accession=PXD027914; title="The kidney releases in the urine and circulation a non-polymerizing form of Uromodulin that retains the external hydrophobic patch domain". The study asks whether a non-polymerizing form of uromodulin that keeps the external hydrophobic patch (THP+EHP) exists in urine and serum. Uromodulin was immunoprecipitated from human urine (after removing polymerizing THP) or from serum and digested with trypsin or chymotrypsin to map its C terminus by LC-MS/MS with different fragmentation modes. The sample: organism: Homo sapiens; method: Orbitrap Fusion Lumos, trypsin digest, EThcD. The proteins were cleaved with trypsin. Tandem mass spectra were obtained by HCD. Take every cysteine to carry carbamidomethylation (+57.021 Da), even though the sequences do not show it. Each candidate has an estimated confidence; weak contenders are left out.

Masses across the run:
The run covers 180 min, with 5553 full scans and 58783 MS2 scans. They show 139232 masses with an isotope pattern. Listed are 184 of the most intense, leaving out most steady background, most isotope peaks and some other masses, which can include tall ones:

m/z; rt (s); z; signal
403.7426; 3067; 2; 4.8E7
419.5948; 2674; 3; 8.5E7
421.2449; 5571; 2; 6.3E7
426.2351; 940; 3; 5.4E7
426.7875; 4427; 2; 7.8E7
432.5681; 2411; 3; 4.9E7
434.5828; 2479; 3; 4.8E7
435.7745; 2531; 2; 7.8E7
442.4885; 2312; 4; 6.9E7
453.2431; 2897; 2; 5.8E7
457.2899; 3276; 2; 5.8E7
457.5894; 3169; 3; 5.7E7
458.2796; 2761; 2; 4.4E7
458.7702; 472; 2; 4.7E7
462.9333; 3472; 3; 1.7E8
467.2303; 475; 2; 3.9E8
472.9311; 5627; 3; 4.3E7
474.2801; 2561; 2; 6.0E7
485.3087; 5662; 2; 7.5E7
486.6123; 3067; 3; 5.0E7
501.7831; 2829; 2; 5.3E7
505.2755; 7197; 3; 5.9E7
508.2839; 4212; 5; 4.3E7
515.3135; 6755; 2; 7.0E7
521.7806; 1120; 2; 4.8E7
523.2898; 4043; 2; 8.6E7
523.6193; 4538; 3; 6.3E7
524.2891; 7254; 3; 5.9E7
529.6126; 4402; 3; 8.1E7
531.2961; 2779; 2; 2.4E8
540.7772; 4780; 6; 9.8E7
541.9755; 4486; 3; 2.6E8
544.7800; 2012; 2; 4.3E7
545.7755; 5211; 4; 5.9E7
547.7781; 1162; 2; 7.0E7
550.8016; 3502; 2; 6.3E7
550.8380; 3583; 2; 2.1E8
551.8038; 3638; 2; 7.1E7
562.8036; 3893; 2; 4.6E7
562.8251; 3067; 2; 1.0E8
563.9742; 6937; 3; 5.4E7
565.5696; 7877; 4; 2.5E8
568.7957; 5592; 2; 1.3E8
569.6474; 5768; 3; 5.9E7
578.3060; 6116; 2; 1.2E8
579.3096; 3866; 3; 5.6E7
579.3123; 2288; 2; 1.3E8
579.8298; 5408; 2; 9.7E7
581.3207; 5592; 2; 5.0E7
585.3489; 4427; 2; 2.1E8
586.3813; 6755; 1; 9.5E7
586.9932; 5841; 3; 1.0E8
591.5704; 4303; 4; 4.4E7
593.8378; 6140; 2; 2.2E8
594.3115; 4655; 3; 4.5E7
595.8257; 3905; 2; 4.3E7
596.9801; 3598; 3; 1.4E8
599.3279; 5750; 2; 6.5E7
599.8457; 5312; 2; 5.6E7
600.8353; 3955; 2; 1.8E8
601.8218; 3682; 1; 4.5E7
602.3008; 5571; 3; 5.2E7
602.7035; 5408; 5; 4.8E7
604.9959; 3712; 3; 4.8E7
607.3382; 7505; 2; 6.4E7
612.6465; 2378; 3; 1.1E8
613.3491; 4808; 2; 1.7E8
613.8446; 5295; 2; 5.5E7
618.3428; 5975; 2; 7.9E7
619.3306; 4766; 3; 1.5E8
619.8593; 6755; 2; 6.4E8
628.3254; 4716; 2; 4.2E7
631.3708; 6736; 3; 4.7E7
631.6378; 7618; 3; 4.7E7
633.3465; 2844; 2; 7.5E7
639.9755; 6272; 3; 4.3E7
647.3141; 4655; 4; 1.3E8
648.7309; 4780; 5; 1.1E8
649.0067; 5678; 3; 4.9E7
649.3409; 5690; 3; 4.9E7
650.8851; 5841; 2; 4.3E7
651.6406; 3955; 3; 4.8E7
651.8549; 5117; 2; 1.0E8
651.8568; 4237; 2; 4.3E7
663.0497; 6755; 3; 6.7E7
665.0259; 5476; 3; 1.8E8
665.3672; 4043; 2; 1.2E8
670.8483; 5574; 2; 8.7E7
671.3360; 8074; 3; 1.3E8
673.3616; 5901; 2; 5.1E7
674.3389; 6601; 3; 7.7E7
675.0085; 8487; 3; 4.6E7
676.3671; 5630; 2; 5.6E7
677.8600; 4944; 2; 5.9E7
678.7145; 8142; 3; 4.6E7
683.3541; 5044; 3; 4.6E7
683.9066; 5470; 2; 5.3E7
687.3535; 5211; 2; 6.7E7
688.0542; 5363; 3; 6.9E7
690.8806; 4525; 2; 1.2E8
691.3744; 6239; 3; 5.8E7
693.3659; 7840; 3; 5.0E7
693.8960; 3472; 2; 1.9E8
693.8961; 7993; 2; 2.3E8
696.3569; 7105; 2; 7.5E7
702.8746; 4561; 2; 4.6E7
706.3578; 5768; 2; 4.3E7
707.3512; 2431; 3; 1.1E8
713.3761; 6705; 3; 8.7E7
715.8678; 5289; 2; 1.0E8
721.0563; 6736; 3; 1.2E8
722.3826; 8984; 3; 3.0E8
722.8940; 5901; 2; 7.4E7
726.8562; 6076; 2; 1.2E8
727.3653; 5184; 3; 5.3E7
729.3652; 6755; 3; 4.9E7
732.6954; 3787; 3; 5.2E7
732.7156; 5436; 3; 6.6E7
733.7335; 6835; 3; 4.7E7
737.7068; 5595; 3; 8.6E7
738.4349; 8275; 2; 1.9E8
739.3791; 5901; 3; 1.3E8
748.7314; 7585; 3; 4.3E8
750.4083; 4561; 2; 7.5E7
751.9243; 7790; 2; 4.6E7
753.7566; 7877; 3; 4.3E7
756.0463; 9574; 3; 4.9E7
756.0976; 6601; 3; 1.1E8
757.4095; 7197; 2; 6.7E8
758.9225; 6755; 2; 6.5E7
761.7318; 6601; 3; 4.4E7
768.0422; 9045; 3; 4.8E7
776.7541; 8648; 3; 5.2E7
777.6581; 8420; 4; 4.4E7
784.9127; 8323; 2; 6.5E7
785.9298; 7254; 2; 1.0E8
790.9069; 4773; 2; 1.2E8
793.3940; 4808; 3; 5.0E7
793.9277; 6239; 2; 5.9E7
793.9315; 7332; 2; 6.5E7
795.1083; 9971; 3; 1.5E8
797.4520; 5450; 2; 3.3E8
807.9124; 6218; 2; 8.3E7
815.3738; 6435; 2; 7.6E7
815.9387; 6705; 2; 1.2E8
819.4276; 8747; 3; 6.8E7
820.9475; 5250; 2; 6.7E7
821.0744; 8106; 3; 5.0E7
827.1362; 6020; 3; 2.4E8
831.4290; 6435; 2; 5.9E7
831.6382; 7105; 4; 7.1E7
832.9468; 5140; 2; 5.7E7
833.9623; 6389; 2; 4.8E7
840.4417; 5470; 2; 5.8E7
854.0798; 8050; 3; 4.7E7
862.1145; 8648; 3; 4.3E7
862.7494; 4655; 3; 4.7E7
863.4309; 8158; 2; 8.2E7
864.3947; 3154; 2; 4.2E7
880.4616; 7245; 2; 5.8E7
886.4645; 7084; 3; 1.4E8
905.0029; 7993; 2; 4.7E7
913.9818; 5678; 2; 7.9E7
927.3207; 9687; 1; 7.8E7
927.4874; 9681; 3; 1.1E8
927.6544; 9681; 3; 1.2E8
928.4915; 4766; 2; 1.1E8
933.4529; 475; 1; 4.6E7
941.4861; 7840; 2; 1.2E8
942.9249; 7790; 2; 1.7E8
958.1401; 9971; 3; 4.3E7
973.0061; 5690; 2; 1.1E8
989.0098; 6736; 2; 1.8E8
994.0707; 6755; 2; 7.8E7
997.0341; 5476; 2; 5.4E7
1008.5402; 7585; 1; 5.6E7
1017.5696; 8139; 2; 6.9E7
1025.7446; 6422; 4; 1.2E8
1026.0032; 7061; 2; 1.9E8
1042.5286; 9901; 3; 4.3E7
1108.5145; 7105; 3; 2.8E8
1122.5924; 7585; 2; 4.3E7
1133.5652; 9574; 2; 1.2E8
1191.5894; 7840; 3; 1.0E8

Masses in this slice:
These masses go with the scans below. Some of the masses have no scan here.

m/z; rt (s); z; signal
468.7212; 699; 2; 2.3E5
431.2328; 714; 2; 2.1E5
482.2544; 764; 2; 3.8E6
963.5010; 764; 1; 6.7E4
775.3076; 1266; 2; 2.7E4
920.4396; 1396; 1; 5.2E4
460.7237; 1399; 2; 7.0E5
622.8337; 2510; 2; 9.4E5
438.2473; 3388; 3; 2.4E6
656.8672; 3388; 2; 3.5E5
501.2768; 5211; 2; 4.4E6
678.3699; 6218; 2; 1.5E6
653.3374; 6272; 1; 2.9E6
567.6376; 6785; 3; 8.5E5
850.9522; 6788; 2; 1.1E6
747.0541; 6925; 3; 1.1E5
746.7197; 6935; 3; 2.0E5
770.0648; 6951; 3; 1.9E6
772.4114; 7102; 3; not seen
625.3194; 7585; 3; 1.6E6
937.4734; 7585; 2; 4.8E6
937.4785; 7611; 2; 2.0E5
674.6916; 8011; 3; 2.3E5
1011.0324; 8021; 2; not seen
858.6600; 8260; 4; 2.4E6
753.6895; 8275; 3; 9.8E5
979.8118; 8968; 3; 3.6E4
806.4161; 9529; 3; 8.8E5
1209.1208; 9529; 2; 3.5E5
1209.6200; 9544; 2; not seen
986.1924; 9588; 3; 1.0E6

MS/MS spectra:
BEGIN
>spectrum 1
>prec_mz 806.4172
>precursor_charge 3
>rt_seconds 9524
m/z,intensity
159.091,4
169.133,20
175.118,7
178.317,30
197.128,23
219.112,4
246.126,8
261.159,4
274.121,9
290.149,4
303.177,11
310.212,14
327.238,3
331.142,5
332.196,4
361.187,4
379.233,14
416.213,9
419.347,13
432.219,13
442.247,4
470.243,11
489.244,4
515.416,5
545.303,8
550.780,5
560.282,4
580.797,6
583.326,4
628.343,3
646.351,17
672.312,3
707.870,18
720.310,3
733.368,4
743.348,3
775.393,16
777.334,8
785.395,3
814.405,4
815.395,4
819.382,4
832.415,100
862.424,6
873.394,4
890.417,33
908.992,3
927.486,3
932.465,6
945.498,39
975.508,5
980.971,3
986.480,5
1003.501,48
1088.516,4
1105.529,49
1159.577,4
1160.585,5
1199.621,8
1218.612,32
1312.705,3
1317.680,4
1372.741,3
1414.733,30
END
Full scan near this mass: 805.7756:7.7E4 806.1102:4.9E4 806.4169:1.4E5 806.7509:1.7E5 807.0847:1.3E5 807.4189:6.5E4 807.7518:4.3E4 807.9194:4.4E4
Fragment assignments: {"internal-PV-CO": 169.133, "y1": 175.118, "internal-PV": 197.128, "b2": 219.112, "internal-LC-CO": 246.126, "internal-LC": 274.121, "b3": 290.149, "y2": 303.177, "internal-IPV": 310.212, "internal-CGL": 331.142, "b4": 361.187, "y3": 432.219, "internal-PVLC": 470.243, "b5": 489.244, "y4": 545.303, "b6": 560.282, "internal-PVLCI": 583.326, "y5-H2O": 628.343, "y5": 646.351, "y12^2": 707.870, "b7": 720.310, "y6": 775.393, "b8": 777.334, "y7-H2O": 814.405, "y7-NH3": 815.395, "y7": 832.415, "a9": 862.424, "b9-NH3": 873.394, "b9": 890.417, "y8-H2O": 927.486, "y8": 945.498, "a10": 975.508, "b10-NH3": 986.480, "b10": 1003.501, "y9": 1105.529, "b12": 1199.621, "y10": 1218.612, "b13": 1312.705, "y11": 1317.680, "y12": 1414.733}
Possible identities:
1. FAAAQACGLIPVLCIGETLEQR: 0.99

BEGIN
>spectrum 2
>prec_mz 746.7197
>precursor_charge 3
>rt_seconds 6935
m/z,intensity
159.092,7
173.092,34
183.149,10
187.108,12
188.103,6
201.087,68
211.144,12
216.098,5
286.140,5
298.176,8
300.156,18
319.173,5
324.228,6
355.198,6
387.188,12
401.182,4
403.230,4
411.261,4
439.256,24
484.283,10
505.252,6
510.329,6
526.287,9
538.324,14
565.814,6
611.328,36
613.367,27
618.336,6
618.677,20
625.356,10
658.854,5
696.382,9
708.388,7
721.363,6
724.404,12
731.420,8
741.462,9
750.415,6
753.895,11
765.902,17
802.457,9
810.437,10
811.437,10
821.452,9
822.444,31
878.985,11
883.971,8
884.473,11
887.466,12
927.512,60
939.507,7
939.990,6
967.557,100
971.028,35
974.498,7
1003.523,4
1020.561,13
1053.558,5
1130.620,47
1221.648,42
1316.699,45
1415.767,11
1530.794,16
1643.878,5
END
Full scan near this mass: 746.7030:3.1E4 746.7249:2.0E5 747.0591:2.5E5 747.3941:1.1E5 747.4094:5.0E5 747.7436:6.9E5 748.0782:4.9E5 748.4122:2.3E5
Fragment assignments: {"imm W": 159.092, "a2": 188.103, "b2": 216.098, "internal-LDG": 286.140, "y3": 319.173, "y4": 505.252, "y11^2": 611.328, "y5": 618.336, "y13^2": 696.382, "y6": 731.420, "y14^2": 753.895, "y7": 802.457, "y15^2": 810.437, "y16^2": 883.971, "y16^2 isotope": 884.473, "y18-NH3^2": 1003.523, "y9": 1053.558, "y11": 1221.648}
Possible identities:
1. NTQQFLDGLPANHALLWGSR: 0.50
2. NTQQFIDGLPANHALLWGSR: 0.50
These differ only by I and L, which have the same mass.
Further peaks fit a co-eluting peptide: AEVSPLLDVWYPEKPINAAK/3 at m/z 747.40, with b2 201.087, b3 300.156, b4 387.188, y4 403.230, y6 613.367, y7 741.462, y9 967.557, y10 1130.620, y11 1316.699, y12 1415.767, y13 1530.794, y14 1643.878

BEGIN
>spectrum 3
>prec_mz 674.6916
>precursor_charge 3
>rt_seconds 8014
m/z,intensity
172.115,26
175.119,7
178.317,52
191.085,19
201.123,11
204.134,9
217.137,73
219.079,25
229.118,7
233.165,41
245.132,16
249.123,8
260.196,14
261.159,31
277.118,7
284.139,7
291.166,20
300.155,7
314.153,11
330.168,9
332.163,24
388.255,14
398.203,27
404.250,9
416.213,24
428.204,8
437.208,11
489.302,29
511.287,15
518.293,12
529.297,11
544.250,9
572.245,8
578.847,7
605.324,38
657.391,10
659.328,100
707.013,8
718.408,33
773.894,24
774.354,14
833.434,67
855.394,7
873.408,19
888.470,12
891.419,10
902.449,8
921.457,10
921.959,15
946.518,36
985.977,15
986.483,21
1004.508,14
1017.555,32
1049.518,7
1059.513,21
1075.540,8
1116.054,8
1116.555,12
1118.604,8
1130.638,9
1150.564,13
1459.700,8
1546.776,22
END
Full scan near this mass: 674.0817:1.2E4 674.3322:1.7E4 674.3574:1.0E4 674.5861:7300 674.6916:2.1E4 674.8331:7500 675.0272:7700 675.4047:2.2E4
Fragment assignments: {"y2": 204.134, "a2": 233.165, "b2": 261.159, "y3": 291.166, "internal-ALD": 300.155, "y4": 404.250, "y5": 518.293, "y6": 605.324, "y7": 718.408, "y8": 833.434, "b9-H2O": 873.408, "b9": 891.419, "y9": 946.518, "b10": 1004.508, "y10": 1017.555, "b11": 1075.540, "y11": 1130.638}
Possible identities:
1. FLAGGDQTTLALDLSNLSGK isolated at M+1: 0.99

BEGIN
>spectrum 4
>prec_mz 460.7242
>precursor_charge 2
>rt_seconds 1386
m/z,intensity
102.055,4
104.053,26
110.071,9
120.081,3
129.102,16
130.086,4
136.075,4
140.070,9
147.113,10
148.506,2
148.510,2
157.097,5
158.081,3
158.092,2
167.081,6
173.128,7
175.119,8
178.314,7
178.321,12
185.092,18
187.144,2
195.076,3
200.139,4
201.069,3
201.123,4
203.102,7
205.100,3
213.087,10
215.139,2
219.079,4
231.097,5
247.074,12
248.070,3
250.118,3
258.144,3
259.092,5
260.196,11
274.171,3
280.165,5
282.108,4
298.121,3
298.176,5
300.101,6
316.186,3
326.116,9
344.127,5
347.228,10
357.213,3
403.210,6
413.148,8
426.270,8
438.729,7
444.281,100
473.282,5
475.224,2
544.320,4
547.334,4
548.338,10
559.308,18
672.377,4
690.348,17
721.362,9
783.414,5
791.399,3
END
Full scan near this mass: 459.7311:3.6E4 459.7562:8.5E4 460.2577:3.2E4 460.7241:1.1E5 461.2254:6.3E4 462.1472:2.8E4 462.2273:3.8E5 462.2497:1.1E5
Fragment assignments: {"a1": 102.055, "imm M": 104.053, "y1-H2O": 129.102, "y1-NH3": 130.086, "y1": 147.113, "internal-PS-CO": 157.097, "internal-PS-H2O": 167.081, "internal-SL-CO": 173.128, "internal-PS": 185.092, "internal-SL": 201.123, "a2": 203.102, "b2-H2O": 213.087, "internal-MD-CO": 219.079, "b2": 231.097, "internal-MD": 247.074, "y2": 260.196, "internal-PSL-H2O": 280.165, "internal-PSL": 298.176, "b3-H2O": 344.127, "y3": 347.228, "y4-H2O": 426.270, "y4": 444.281, "y5": 559.308, "y6": 690.348, "y7": 791.399}
Possible identities:
1. ETMDPSLK: 0.99

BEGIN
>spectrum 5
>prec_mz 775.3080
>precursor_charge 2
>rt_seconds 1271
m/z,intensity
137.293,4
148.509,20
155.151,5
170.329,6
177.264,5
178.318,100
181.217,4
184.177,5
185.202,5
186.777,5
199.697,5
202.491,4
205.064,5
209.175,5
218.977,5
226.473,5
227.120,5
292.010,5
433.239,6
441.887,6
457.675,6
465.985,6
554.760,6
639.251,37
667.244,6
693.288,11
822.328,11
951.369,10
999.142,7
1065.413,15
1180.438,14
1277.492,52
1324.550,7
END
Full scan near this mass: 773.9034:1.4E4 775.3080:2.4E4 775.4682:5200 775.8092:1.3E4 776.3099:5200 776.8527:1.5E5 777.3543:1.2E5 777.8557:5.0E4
Fragment assignments: {"y10^2": 639.251, "y5": 693.288, "y6": 822.328, "y7": 951.369, "y8": 1065.413, "y9": 1180.438, "y10": 1277.492}
Possible identities:
1. GTNPDNEEEEMER: 0.99

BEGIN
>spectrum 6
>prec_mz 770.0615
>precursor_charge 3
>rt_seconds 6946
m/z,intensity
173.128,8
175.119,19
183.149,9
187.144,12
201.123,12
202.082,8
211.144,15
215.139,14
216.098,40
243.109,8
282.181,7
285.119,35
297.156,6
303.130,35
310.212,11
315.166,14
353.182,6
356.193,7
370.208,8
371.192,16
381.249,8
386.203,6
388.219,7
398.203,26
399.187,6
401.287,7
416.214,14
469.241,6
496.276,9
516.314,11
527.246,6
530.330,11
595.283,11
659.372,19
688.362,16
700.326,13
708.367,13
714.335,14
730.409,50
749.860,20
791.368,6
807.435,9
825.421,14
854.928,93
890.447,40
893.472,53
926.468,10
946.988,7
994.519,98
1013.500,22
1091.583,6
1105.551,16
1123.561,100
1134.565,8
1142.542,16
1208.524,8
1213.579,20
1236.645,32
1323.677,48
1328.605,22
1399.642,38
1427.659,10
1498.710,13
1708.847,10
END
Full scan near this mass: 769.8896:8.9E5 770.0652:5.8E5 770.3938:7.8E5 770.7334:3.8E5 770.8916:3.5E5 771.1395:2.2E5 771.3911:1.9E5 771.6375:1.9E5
Fragment assignments: {"y1": 175.119, "a2": 187.144, "b2": 215.139, "internal-LAP": 282.181, "internal-TNS-H2O": 285.119, "internal-NSL-H2O": 297.156, "internal-TNS": 303.130, "internal-PLV": 310.212, "internal-NSL": 315.166, "internal-APLV": 381.249, "y3-NH3": 386.203, "a4": 388.219, "b4-H2O": 398.203, "b4-NH3": 399.187, "b4": 416.214, "internal-PLVAD": 496.276, "y4": 516.314, "y6": 688.362, "y13^2": 700.326, "y14^2": 749.860, "y7": 825.421, "y16^2": 854.928, "y17^2": 890.447, "y8": 926.468, "y18^2": 946.988, "y9": 1013.500, "y10": 1142.542, "y11": 1213.579, "y12": 1328.605, "y13": 1399.642, "y14": 1498.710, "y16": 1708.847}
Possible identities:
1. LTNSLAPLVADAESTHGDLLDR: 0.99

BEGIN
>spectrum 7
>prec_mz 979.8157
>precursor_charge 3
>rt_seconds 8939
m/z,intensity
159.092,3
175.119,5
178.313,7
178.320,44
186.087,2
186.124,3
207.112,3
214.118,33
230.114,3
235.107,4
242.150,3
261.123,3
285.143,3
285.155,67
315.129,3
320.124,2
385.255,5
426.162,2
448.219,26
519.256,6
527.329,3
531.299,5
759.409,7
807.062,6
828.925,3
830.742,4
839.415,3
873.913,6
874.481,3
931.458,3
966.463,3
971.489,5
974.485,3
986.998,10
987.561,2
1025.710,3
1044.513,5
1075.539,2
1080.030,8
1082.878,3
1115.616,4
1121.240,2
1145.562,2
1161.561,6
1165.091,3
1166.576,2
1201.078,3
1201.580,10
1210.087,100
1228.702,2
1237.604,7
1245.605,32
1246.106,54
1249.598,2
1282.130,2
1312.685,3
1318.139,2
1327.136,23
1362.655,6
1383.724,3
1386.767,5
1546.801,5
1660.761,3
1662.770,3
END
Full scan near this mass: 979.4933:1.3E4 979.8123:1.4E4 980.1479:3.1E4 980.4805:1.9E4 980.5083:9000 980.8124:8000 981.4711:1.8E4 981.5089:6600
Fragment assignments: {"imm W": 159.092, "y1": 175.119, "a2": 186.124, "internal-AY-CO": 207.112, "b2": 214.118, "internal-AY": 235.107, "internal-PY": 261.123, "b3": 285.155, "b4": 448.219, "b5": 519.256, "y4": 531.299, "y6": 759.409, "y14^2": 873.913, "y8": 971.489, "y16^2": 986.998, "y17^2": 1044.513, "y18^2": 1080.030, "y19^2": 1161.561, "y20-H2O^2": 1201.078, "y20-NH3^2": 1201.580, "y20^2": 1210.087, "y21^2": 1245.605, "y21^2 isotope": 1246.106, "y22-H2O^2": 1318.139, "y22^2": 1327.136, "y23^2": 1362.655}
Possible identities:
1. (+43.01)-GLAYAPYADLIWCETAKPDLDEARR: 0.85
2. anything else: 0.15

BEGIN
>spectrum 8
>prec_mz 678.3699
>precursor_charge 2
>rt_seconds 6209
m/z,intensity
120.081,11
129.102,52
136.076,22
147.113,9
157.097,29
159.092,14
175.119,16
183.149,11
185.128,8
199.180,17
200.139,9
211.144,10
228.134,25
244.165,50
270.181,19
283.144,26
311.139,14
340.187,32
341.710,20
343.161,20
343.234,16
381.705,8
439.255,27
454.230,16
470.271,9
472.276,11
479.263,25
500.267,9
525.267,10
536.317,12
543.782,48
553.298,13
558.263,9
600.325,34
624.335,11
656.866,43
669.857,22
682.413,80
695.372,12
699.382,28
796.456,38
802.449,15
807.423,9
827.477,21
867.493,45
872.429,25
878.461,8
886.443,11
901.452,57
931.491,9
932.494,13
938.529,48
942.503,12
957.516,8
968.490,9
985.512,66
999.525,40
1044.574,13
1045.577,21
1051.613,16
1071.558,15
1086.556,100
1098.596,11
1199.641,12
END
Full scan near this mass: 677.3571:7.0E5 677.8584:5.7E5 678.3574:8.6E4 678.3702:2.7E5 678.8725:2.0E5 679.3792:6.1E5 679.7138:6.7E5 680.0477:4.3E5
Fragment assignments: {"imm F": 120.081, "a1": 129.102, "imm Y": 136.076, "b1": 157.097, "y1": 175.119, "b2": 270.181, "y8^2": 500.267, "internal-YTFI": 525.267, "y4": 536.317, "y9^2": 543.782, "y10^2": 600.325, "precursor-NH3^2": 669.857, "y5": 699.382, "y6": 827.477, "y7": 942.503, "y8": 999.525, "y9": 1086.556, "y10": 1199.641}
Possible identities:
1. (+43.01)-LISGDKYTFIR: 0.80
2. anything else: 0.20

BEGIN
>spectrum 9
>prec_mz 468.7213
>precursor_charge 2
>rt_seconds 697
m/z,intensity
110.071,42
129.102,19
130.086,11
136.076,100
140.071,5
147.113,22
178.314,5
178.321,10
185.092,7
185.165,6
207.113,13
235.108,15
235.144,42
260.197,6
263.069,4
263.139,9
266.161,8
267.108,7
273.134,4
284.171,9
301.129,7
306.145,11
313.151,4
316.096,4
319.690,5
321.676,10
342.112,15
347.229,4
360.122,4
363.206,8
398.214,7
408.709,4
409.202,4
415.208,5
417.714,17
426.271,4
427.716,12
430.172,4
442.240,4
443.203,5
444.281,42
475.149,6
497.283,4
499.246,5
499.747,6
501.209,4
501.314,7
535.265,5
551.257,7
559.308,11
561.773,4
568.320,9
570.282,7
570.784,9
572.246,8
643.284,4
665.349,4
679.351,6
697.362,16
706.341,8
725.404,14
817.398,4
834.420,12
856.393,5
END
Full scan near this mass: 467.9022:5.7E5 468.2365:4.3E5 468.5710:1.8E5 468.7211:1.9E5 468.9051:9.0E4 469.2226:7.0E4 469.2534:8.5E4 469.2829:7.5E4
Against scan 4, the neutral mass is about 15.99 Da heavier. Recurring here: that scan's y1, y2, y3, y4 and y5. Moved by the same mass: that scan's y6 to 706.341.
Fragment assignments: {"y1-H2O": 129.102, "y1-NH3": 130.086, "y1": 147.113, "y2": 260.197, "y3": 347.229, "b3-H2O": 360.122, "y4-H2O": 426.271, "y4": 444.281, "b4-H2O": 475.149, "y5": 559.308, "y6": 706.341}
Possible identities:
1. ETM(+15.99)DPSLK: 0.99

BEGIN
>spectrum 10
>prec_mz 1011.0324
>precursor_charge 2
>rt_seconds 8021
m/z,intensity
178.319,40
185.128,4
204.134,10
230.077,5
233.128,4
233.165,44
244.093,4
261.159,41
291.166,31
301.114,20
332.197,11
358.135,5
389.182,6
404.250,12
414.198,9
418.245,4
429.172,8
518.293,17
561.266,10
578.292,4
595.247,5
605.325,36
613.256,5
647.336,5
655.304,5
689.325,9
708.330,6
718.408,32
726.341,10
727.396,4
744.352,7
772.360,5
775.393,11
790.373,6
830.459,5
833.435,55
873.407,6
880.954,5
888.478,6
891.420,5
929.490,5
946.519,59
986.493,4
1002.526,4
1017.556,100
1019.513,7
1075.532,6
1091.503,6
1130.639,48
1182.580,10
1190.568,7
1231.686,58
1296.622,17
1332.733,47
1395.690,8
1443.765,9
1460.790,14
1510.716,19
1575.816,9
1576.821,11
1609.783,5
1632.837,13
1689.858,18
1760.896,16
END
Fragment assignments: {"y2": 204.134, "internal-GGD": 230.077, "a2": 233.165, "internal-DQ": 244.093, "b2": 261.159, "y3": 291.166, "internal-GDQ": 301.114, "b3": 332.197, "internal-GGDQ": 358.135, "y4": 404.250, "y5": 518.293, "b6": 561.266, "y6": 605.325, "b7": 689.325, "y7": 718.408, "b8-H2O": 772.360, "b8": 790.373, "y8": 833.435, "b9-H2O": 873.407, "y18^2": 880.954, "b9": 891.420, "y9-NH3": 929.490, "y9": 946.519, "b10-H2O": 986.493, "y10": 1017.556, "b11": 1075.532, "y11": 1130.639, "y12": 1231.686, "y13": 1332.733, "y14-NH3": 1443.765, "y14": 1460.790, "y15": 1575.816, "y15 isotope": 1576.821, "y16": 1632.837, "y17": 1689.858, "y18": 1760.896}
Possible identities:
1. FLAGGDQTTLALDLSNLSGK: 0.99
Further peaks fit a co-eluting peptide: LANDVDVNYMIQTLREE/2 at m/z 1012.00, with b2 185.128, b4 414.198, y5 647.336, y6 775.393, y7 888.478, y8 1019.513, y9 1182.580, y10 1296.622, y11 1395.690, y12 1510.716, y13 1609.783

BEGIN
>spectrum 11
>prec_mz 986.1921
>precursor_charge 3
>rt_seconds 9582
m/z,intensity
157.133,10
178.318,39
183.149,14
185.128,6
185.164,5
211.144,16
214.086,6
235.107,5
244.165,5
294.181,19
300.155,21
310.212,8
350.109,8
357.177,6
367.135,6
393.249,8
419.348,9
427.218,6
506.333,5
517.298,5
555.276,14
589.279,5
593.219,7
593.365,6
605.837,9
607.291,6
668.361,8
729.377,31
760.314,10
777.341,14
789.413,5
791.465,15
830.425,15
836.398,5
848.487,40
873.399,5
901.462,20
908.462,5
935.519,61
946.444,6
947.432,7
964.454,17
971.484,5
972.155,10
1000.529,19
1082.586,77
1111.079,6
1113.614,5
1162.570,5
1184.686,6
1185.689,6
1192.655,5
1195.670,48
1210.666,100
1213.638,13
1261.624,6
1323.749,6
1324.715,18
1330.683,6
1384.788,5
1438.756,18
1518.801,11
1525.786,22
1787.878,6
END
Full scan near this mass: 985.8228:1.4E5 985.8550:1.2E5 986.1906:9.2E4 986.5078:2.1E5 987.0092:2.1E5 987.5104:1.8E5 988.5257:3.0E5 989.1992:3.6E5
Fragment assignments: none
Possible identities: not identified
Several fragments fit a peptide of similar m/z: AIDFSNELFSGPTSLVFK/2 at m/z 986.51, with b2 185.128, y2 294.181, b3 300.155, y3 393.249, y4 506.333, y5 593.365, b7 777.341, y7 791.465, y8 848.487, y9 935.519, y10 1082.586, y11 1195.670, y12 1324.715, y13 1438.756, y14 1525.786, y16 1787.878

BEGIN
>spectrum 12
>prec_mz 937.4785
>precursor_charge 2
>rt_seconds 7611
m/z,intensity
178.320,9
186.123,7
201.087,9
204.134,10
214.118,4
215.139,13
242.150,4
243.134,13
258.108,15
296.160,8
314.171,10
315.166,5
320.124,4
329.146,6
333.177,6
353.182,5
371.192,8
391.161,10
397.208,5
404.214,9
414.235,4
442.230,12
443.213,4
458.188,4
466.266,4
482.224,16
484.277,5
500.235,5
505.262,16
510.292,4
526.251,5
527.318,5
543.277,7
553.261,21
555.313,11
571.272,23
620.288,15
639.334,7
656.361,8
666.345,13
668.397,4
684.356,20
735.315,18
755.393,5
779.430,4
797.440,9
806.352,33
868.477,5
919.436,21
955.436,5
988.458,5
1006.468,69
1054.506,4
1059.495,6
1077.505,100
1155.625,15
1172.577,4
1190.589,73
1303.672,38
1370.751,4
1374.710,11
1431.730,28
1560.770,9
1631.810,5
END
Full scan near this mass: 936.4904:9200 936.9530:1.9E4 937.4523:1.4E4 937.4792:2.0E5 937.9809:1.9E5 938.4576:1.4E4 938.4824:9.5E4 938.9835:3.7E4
Fragment assignments: {"y2-H2O": 186.123, "internal-AE": 201.087, "y2": 204.134, "a2": 215.139, "internal-GAL": 242.150, "b2": 243.134, "internal-AEG": 258.108, "b3-H2O": 296.160, "b3": 314.171, "y3-H2O": 315.166, "internal-AEGA": 329.146, "y3": 333.177, "internal-LAEG": 371.192, "y4": 404.214, "b4": 443.213, "b5-H2O": 482.224, "b5": 500.235, "y5": 505.262, "a6": 543.277, "b6-H2O": 553.261, "b6": 571.272, "y6": 620.288, "a7": 656.361, "b7-H2O": 666.345, "b7": 684.356, "y7": 735.315, "b8-H2O": 779.430, "b8": 797.440, "y8": 806.352, "b9": 868.477, "y9": 919.436, "y10-H2O": 988.458, "y10": 1006.468, "y11-H2O": 1059.495, "y11": 1077.505, "y12-H2O": 1172.577, "y12": 1190.589, "y13": 1303.672, "y14": 1374.710, "y15": 1431.730, "y16": 1560.770, "y17": 1631.810}
Possible identities:
1. ELAEGALLASLADDTAEGK: 0.99

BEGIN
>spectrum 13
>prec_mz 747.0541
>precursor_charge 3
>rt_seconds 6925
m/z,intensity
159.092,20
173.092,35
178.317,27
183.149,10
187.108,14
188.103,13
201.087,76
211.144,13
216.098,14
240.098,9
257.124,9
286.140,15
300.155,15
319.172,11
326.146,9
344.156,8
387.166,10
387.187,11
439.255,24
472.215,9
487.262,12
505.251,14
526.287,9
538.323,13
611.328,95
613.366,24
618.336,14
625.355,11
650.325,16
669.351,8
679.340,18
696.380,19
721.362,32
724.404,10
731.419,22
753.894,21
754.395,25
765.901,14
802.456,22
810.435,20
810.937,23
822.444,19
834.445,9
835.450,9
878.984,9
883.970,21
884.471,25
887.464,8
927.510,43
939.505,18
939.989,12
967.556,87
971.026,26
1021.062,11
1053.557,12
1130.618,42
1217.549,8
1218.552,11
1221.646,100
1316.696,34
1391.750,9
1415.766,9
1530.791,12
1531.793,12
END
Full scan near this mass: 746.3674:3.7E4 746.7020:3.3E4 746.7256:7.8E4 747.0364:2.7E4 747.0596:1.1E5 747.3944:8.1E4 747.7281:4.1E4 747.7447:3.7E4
Fragment assignments: {"imm W": 159.092, "a2": 188.103, "b2": 216.098, "internal-LDG": 286.140, "y3": 319.172, "b3-H2O": 326.146, "b3": 344.156, "b4": 472.215, "y4": 505.251, "y11^2": 611.328, "y5": 618.336, "y13^2": 696.380, "y6": 731.419, "y14^2": 753.894, "y14^2 isotope": 754.395, "y7": 802.456, "y15^2": 810.435, "y15^2 isotope": 810.937, "y16^2": 883.970, "y16^2 isotope": 884.471, "y9": 1053.557, "y11": 1221.646, "y13": 1391.750}
Possible identities:
1. NTQQFLDGLPANHALLWGSR isolated at M+1: 0.50
2. NTQQFIDGLPANHALLWGSR isolated at M+1: 0.50
These differ only by I and L, which have the same mass.

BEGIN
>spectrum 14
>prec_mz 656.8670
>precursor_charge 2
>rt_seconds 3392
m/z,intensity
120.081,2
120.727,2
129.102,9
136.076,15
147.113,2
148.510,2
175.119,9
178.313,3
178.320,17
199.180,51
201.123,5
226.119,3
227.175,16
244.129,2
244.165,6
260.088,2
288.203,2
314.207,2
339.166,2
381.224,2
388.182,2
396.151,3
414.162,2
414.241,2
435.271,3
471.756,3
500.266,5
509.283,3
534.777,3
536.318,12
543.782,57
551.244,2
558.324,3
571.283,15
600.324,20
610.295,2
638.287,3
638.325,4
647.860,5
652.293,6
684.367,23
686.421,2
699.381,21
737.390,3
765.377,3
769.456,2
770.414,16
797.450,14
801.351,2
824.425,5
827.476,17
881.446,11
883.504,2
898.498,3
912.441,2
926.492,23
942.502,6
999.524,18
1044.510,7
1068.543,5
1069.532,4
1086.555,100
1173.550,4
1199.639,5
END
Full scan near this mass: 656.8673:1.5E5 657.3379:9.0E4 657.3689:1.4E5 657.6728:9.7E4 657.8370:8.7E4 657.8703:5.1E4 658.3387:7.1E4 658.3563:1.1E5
Fragment assignments: {"imm F": 120.081, "imm Y": 136.076, "y1": 175.119, "a2": 199.180, "internal-IS": 201.123, "b2": 227.175, "internal-DK": 244.129, "internal-SGD": 260.088, "y2": 288.203, "b3": 314.207, "internal-SGDK": 388.182, "y6^2": 414.241, "y3": 435.271, "y7^2": 471.756, "y8^2": 500.266, "y9-H2O^2": 534.777, "y4": 536.318, "y9^2": 543.782, "y10^2": 600.324, "precursor-H2O^2": 647.860, "y5": 699.381, "y6": 827.476, "y7": 942.502, "y8": 999.524, "y9-H2O": 1068.543, "y9-NH3": 1069.532, "y9": 1086.555, "y10": 1199.639}
Possible identities:
1. LISGDKYTFIR: 0.99

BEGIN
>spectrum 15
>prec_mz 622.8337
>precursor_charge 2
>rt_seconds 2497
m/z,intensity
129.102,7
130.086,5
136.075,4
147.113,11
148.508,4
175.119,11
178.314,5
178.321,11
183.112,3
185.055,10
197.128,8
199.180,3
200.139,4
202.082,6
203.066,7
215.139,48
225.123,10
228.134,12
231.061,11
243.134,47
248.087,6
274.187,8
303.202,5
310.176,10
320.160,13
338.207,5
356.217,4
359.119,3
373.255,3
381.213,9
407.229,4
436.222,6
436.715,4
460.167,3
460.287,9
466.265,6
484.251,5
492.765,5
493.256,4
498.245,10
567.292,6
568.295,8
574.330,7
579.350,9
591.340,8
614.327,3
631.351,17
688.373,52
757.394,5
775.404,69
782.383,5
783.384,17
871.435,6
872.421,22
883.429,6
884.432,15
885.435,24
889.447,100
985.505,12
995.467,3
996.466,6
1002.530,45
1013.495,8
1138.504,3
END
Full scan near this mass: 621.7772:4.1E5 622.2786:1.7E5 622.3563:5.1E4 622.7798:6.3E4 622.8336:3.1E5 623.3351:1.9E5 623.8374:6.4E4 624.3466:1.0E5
Fragment assignments: {"y1": 175.119, "internal-LN-CO": 200.139, "internal-NS": 202.082, "a2": 215.139, "b2-H2O": 225.123, "internal-LN": 228.134, "b2": 243.134, "y2": 274.187, "b3-H2O": 338.207, "b3": 356.217, "y3": 373.255, "y9-H2O^2": 436.222, "y9-NH3^2": 436.715, "y4": 460.287, "y10-H2O^2": 492.765, "y10-NH3^2": 493.256, "y5": 574.330, "y6": 631.351, "y7": 688.373, "y8-H2O": 757.394, "y8": 775.404, "y9-H2O": 871.435, "y9": 889.447, "y10-NH3": 985.505, "y10": 1002.530}
Possible identities:
1. ELLNSGGNSVVR: 0.99
Further peaks fit a co-eluting peptide: DDQTSQWAYK/2 at m/z 621.28, with y1 147.113, b2 231.061, y2 310.176, b3 359.119, y3 381.213, b4 460.167, y4 567.292, y6 782.383, y7 883.429

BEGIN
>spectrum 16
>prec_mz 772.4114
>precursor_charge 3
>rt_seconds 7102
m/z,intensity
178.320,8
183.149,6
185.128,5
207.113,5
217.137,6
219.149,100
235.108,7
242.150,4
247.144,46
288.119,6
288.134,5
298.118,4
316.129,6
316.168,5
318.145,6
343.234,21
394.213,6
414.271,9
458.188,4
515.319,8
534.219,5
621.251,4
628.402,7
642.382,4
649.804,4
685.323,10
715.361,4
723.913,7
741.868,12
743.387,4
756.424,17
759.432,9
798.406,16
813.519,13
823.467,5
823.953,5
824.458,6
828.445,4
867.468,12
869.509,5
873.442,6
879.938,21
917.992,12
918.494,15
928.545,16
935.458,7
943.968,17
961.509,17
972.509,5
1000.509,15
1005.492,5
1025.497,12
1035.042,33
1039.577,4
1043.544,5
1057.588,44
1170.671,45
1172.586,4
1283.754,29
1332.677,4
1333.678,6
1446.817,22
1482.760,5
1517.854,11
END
Fragment assignments: {"internal-FS-CO": 207.113, "a2": 219.149, "internal-FS": 235.108, "b2": 247.144, "internal-SEA": 288.119, "y3": 343.234, "b3": 394.213, "y4": 414.271, "y5": 515.319, "y6": 628.402, "y12^2": 642.382, "y13^2": 723.913, "y14^2": 759.432, "y8": 813.519, "y15^2": 823.953, "y15^2 isotope": 824.458, "y16^2": 867.468, "y17^2": 917.992, "y17^2 isotope": 918.494, "y9": 928.545, "y18^2": 961.509, "y19^2": 1035.042, "y10-H2O": 1039.577, "y10": 1057.588, "y11": 1170.671, "y12": 1283.754, "y13": 1446.817, "y14": 1517.854}
Possible identities:
1. FVFSTSEAYLIEDGKITAPVK: 0.99
Further peaks fit a co-eluting peptide: MLQEAVDALLDNGR/2 at m/z 772.89, with y8 873.442, y9 972.509, y10 1043.544, y11 1172.586

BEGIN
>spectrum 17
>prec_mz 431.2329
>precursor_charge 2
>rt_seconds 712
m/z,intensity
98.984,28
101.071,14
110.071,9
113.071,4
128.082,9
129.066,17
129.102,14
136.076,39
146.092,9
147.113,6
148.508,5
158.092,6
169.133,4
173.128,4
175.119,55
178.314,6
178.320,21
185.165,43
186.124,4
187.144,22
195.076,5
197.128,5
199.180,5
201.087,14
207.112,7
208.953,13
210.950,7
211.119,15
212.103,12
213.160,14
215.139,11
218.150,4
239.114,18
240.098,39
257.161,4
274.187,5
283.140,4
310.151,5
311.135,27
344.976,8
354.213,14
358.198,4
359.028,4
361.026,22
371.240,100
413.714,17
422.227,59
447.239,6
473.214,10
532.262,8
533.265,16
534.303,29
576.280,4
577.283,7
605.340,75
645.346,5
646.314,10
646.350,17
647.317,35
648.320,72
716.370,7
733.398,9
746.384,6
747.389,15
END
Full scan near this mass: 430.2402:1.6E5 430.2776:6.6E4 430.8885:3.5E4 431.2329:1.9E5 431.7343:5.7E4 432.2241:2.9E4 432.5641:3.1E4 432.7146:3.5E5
Fragment assignments: {"a1": 101.071, "imm Y": 136.076, "y1-NH3": 158.092, "internal-PV-CO": 169.133, "y1": 175.119, "internal-PV": 197.128, "b2-H2O": 239.114, "b2-NH3": 240.098, "y2-NH3": 257.161, "y2": 274.187, "b3-H2O": 310.151, "b3-NH3": 311.135, "y3-NH3": 354.213, "y3": 371.240, "precursor-H2O^2": 422.227, "b4-H2O": 473.214, "y4": 534.303, "y5": 605.340, "y6-NH3": 716.370, "y6": 733.398}
Possible identities:
1. QQAYPVR: 0.99

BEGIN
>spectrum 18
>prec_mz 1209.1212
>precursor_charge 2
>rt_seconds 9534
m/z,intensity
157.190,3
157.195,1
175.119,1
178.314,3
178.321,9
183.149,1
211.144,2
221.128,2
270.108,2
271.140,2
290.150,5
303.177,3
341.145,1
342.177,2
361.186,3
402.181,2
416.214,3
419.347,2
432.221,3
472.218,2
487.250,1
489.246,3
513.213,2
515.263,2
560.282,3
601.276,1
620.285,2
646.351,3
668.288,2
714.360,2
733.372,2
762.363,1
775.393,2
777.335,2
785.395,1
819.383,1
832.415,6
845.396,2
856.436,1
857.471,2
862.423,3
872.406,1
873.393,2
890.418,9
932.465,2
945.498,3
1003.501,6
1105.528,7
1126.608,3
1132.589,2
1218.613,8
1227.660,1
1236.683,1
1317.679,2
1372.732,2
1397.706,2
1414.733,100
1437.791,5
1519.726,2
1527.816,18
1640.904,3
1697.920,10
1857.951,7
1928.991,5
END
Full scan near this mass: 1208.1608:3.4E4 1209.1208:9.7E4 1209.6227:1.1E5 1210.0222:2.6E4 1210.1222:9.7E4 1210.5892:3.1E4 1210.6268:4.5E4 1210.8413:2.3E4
The same neutral mass as scan 1, at another charge and at about the same time. The peaks in common include scan 1's y5, y6, y7, y8, y9, y10, y11 and y12.
Fragment assignments: {"y1": 175.119, "internal-IP-CO": 183.149, "internal-IP": 211.144, "internal-AAQ": 271.140, "b3": 290.150, "y2": 303.177, "internal-AAAQ": 342.177, "b4": 361.186, "internal-ACGL": 402.181, "y3": 432.221, "b5-NH3": 472.218, "b5": 489.246, "b6": 560.282, "y5": 646.351, "y6": 775.393, "b8": 777.335, "y7": 832.415, "a9": 862.423, "b9-H2O": 872.406, "b9-NH3": 873.393, "b9": 890.418, "y8": 945.498, "b10": 1003.501, "y9": 1105.528, "y10": 1218.613, "y11": 1317.679, "y12-NH3": 1397.706, "y12": 1414.733, "y13": 1527.816, "y14": 1640.904, "y15": 1697.920, "y16": 1857.951, "y17": 1928.991}
Possible identities:
1. FAAAQACGLIPVLCIGETLEQR: 0.99

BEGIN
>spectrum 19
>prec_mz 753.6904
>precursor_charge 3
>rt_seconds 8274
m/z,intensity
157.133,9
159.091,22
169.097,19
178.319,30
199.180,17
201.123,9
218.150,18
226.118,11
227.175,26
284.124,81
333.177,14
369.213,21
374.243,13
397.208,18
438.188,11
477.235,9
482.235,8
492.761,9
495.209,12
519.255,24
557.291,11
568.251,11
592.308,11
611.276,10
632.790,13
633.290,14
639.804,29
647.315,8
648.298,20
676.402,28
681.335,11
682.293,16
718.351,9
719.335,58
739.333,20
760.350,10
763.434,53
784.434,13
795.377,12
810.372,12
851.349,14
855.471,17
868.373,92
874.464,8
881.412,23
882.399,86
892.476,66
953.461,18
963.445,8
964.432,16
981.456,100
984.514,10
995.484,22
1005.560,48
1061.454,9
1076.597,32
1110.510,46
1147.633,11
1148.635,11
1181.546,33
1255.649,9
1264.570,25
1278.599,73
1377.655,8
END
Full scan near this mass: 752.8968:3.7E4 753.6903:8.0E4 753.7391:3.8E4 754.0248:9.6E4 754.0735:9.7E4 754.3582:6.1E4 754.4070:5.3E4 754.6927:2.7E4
Fragment assignments: {"imm W": 159.091, "internal-PA": 169.097, "y2-NH3": 201.123, "y2": 218.150, "internal-PAD": 284.124, "y3": 333.177, "internal-IPAD": 397.208, "b3": 438.188, "internal-IYAE": 477.235, "b4": 495.209, "y4": 519.255, "b11^2": 632.790, "b11^2 isotope": 633.290, "y11^2": 639.804, "y5": 648.298, "y6": 719.335, "b6": 739.333, "b7-NH3": 851.349, "b7": 868.373, "y7": 882.399, "a8": 953.461, "b8-H2O": 963.445, "b8-NH3": 964.432, "b8": 981.456, "y8": 995.484, "y9": 1110.510, "y10": 1181.546, "b11": 1264.570, "y11": 1278.599, "b12": 1377.655}
Possible identities:
1. WNHGPFEIPADIYAEWDAK: 0.99
Further peaks fit a co-eluting peptide: LLFPQNAAEQAALESPTFAIK/3 at m/z 753.74, with b2 227.175, b3 374.243, y6 676.402, y7 763.434, b7 784.434, b8 855.471, y8 892.476, b9 984.514, y9 1005.560, y10 1076.597, y11 1147.633

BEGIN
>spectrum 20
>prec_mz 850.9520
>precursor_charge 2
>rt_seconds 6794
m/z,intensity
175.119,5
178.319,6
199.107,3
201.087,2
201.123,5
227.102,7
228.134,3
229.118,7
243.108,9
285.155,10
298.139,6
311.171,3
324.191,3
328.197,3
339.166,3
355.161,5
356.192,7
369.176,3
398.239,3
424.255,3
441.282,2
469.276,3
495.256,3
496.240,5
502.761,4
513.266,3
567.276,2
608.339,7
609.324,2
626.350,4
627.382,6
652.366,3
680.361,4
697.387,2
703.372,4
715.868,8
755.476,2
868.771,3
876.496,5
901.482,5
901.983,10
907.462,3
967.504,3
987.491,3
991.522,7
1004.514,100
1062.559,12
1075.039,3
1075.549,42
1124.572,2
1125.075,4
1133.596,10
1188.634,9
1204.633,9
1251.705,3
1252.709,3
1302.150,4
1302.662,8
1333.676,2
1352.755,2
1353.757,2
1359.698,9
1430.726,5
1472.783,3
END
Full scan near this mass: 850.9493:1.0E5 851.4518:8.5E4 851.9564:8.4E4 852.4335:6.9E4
Fragment assignments: {"y1": 175.119, "a2": 201.123, "internal-NL": 228.134, "b2": 229.118, "internal-LGN": 285.155, "b3-H2O": 324.191, "internal-GNLA": 356.192, "internal-LGNL": 398.239, "b5-H2O": 495.256, "b5-NH3": 496.240, "y9^2": 502.761, "b5": 513.266, "b6-H2O": 608.339, "b6-NH3": 609.324, "b6": 626.350, "b7": 697.387, "y6": 703.372, "y8": 907.462, "y9-NH3": 987.491, "y9": 1004.514, "y10": 1075.549, "y11": 1188.634, "y13": 1359.698, "y14": 1472.783}
Possible identities:
1. EVLGNLAPGFAQSLER: 0.99

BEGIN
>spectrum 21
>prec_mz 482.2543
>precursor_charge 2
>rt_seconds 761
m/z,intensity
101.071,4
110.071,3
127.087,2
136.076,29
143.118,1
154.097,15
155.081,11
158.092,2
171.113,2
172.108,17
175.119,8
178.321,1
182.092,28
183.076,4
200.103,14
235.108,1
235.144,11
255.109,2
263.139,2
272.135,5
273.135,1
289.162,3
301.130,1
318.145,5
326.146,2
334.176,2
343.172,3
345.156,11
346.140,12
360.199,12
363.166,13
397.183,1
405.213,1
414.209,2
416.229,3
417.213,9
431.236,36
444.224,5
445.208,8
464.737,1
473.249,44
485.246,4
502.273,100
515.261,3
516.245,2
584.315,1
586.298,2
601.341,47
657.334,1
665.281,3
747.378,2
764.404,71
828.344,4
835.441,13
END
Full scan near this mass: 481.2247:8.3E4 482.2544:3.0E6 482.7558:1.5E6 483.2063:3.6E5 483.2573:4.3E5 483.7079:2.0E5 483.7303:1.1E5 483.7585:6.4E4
Fragment assignments: {"a1": 101.071, "imm Y": 136.076, "internal-VA-CO": 143.118, "y1-NH3": 158.092, "internal-VA": 171.113, "a2": 172.108, "y1": 175.119, "b2-H2O": 182.092, "b2-NH3": 183.076, "b2": 200.103, "internal-AY": 235.108, "internal-YV-CO": 235.144, "internal-YV": 263.139, "y2-NH3": 272.135, "y2": 289.162, "internal-AYV": 334.176, "y3-NH3": 343.172, "b3-H2O": 345.156, "b3-NH3": 346.140, "y3": 360.199, "b3": 363.166, "internal-AYVA": 405.213, "y4-NH3": 414.209, "y4": 431.236, "b4-H2O": 444.224, "b4-NH3": 445.208, "precursor-H2O^2": 473.249, "y5-NH3": 485.246, "y5": 502.273, "b5-H2O": 515.261, "b5-NH3": 516.245, "y6-NH3": 584.315, "b6-H2O": 586.298, "y6": 601.341, "b7-H2O": 657.334, "y7-NH3": 747.378, "y7": 764.404, "y8": 835.441}
Possible identities:
1. QAYVAAANR: 0.99

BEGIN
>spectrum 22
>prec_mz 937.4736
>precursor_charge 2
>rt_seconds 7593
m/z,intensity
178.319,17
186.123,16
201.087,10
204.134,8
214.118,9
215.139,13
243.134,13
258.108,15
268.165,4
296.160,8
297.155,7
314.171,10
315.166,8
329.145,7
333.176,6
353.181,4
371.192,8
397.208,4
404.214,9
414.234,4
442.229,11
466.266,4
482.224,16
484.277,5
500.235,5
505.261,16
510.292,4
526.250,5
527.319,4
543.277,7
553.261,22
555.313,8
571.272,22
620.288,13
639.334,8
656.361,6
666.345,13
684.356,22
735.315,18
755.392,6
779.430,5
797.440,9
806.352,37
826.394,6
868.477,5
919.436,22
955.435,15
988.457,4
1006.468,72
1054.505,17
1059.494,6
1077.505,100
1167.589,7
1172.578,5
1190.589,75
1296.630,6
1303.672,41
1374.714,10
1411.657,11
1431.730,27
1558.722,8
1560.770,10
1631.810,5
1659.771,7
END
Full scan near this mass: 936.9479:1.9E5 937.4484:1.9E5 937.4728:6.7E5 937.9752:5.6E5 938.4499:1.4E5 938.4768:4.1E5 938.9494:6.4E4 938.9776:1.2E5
Same precursor as scan 12 and at about the same time. Recurring here: scan 12's y10, y11, y12, y13, y14, y15, y16 and y17.
Fragment assignments: {"y2-H2O": 186.123, "internal-AE": 201.087, "y2": 204.134, "a2": 215.139, "b2": 243.134, "internal-AEG": 258.108, "b3-H2O": 296.160, "b3": 314.171, "y3-H2O": 315.166, "internal-AEGA": 329.145, "y3": 333.176, "internal-LAEG": 371.192, "y4": 404.214, "b5-H2O": 482.224, "b5": 500.235, "y5": 505.261, "a6": 543.277, "b6-H2O": 553.261, "b6": 571.272, "y6": 620.288, "a7": 656.361, "b7-H2O": 666.345, "b7": 684.356, "y7": 735.315, "b8-H2O": 779.430, "b8": 797.440, "y8": 806.352, "b9": 868.477, "y9": 919.436, "y10-H2O": 988.457, "y10": 1006.468, "y11-H2O": 1059.494, "y11": 1077.505, "y12-H2O": 1172.578, "y12": 1190.589, "y13": 1303.672, "y14": 1374.714, "y15": 1431.730, "y16": 1560.770, "y17": 1631.810}
Possible identities:
1. ELAEGALLASLADDTAEGK: 0.99

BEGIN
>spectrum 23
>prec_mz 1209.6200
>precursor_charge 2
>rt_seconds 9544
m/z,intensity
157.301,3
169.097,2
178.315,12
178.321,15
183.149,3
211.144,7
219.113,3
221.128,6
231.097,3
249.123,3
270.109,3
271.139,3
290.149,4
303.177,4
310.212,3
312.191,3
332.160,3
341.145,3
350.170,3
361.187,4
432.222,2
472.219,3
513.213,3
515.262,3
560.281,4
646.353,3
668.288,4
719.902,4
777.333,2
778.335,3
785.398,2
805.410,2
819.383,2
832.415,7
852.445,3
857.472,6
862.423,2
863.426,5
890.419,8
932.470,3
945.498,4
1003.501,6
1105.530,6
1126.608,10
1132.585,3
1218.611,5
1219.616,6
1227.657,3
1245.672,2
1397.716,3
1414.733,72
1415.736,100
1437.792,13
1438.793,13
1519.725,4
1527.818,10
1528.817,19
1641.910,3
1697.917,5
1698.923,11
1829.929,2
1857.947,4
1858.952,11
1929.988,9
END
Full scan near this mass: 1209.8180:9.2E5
Fragment assignments: {"b2": 219.113, "internal-AAQ": 271.139, "b3": 290.149, "y2": 303.177, "internal-IPV": 310.212, "b4": 361.187, "y3": 432.222, "b5-NH3": 472.219, "b6": 560.281, "y5": 646.353, "b8": 777.333, "b8 isotope": 778.335, "y7": 832.415, "a9": 862.423, "a9 isotope": 863.426, "b9": 890.419, "y8": 945.498, "b10": 1003.501, "y9": 1105.530, "y10": 1218.611, "y10 isotope": 1219.616, "y12-NH3": 1397.716, "y12": 1414.733, "y12 isotope": 1415.736, "y13": 1527.818, "y13 isotope": 1528.817, "y15": 1697.917, "y15 isotope": 1698.923, "y16": 1857.947, "y16 isotope": 1858.952}
Possible identities:
1. FAAAQACGLIPVLCIGETLEQR isolated at M+1: 0.99

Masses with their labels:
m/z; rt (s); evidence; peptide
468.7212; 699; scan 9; ETM(+15.99)DPSLK
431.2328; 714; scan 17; QQAYPVR
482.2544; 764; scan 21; QAYVAAANR
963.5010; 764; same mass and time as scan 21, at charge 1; QAYVAAANR
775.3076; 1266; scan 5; GTNPDNEEEEMER
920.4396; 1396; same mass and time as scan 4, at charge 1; ETMDPSLK
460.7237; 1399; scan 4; ETMDPSLK
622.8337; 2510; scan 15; ELLNSGGNSVVR
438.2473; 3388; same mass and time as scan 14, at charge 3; LISGDKYTFIR
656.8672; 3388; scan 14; LISGDKYTFIR
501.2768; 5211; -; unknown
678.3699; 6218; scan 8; (+43.01)-LISGDKYTFIR (uncertain)
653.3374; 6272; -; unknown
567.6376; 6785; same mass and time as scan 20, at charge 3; EVLGNLAPGFAQSLER
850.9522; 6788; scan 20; EVLGNLAPGFAQSLER
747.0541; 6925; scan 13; NTQQFLDGLPANHALLWGSR isolated at M+1 (I or L uncertain)
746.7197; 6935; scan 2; NTQQFLDGLPANHALLWGSR (I or L uncertain)
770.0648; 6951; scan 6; LTNSLAPLVADAESTHGDLLDR
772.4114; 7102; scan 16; FVFSTSEAYLIEDGKITAPVK
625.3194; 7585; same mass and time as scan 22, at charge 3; ELAEGALLASLADDTAEGK
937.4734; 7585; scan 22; ELAEGALLASLADDTAEGK
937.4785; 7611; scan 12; ELAEGALLASLADDTAEGK
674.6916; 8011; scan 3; FLAGGDQTTLALDLSNLSGK isolated at M+1
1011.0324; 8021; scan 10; FLAGGDQTTLALDLSNLSGK
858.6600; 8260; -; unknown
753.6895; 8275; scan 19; WNHGPFEIPADIYAEWDAK
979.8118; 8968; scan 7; (+43.01)-GLAYAPYADLIWCETAKPDLDEARR
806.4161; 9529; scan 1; FAAAQACGLIPVLCIGETLEQR
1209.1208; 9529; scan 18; FAAAQACGLIPVLCIGETLEQR
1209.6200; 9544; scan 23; FAAAQACGLIPVLCIGETLEQR isolated at M+1
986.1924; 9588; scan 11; unknown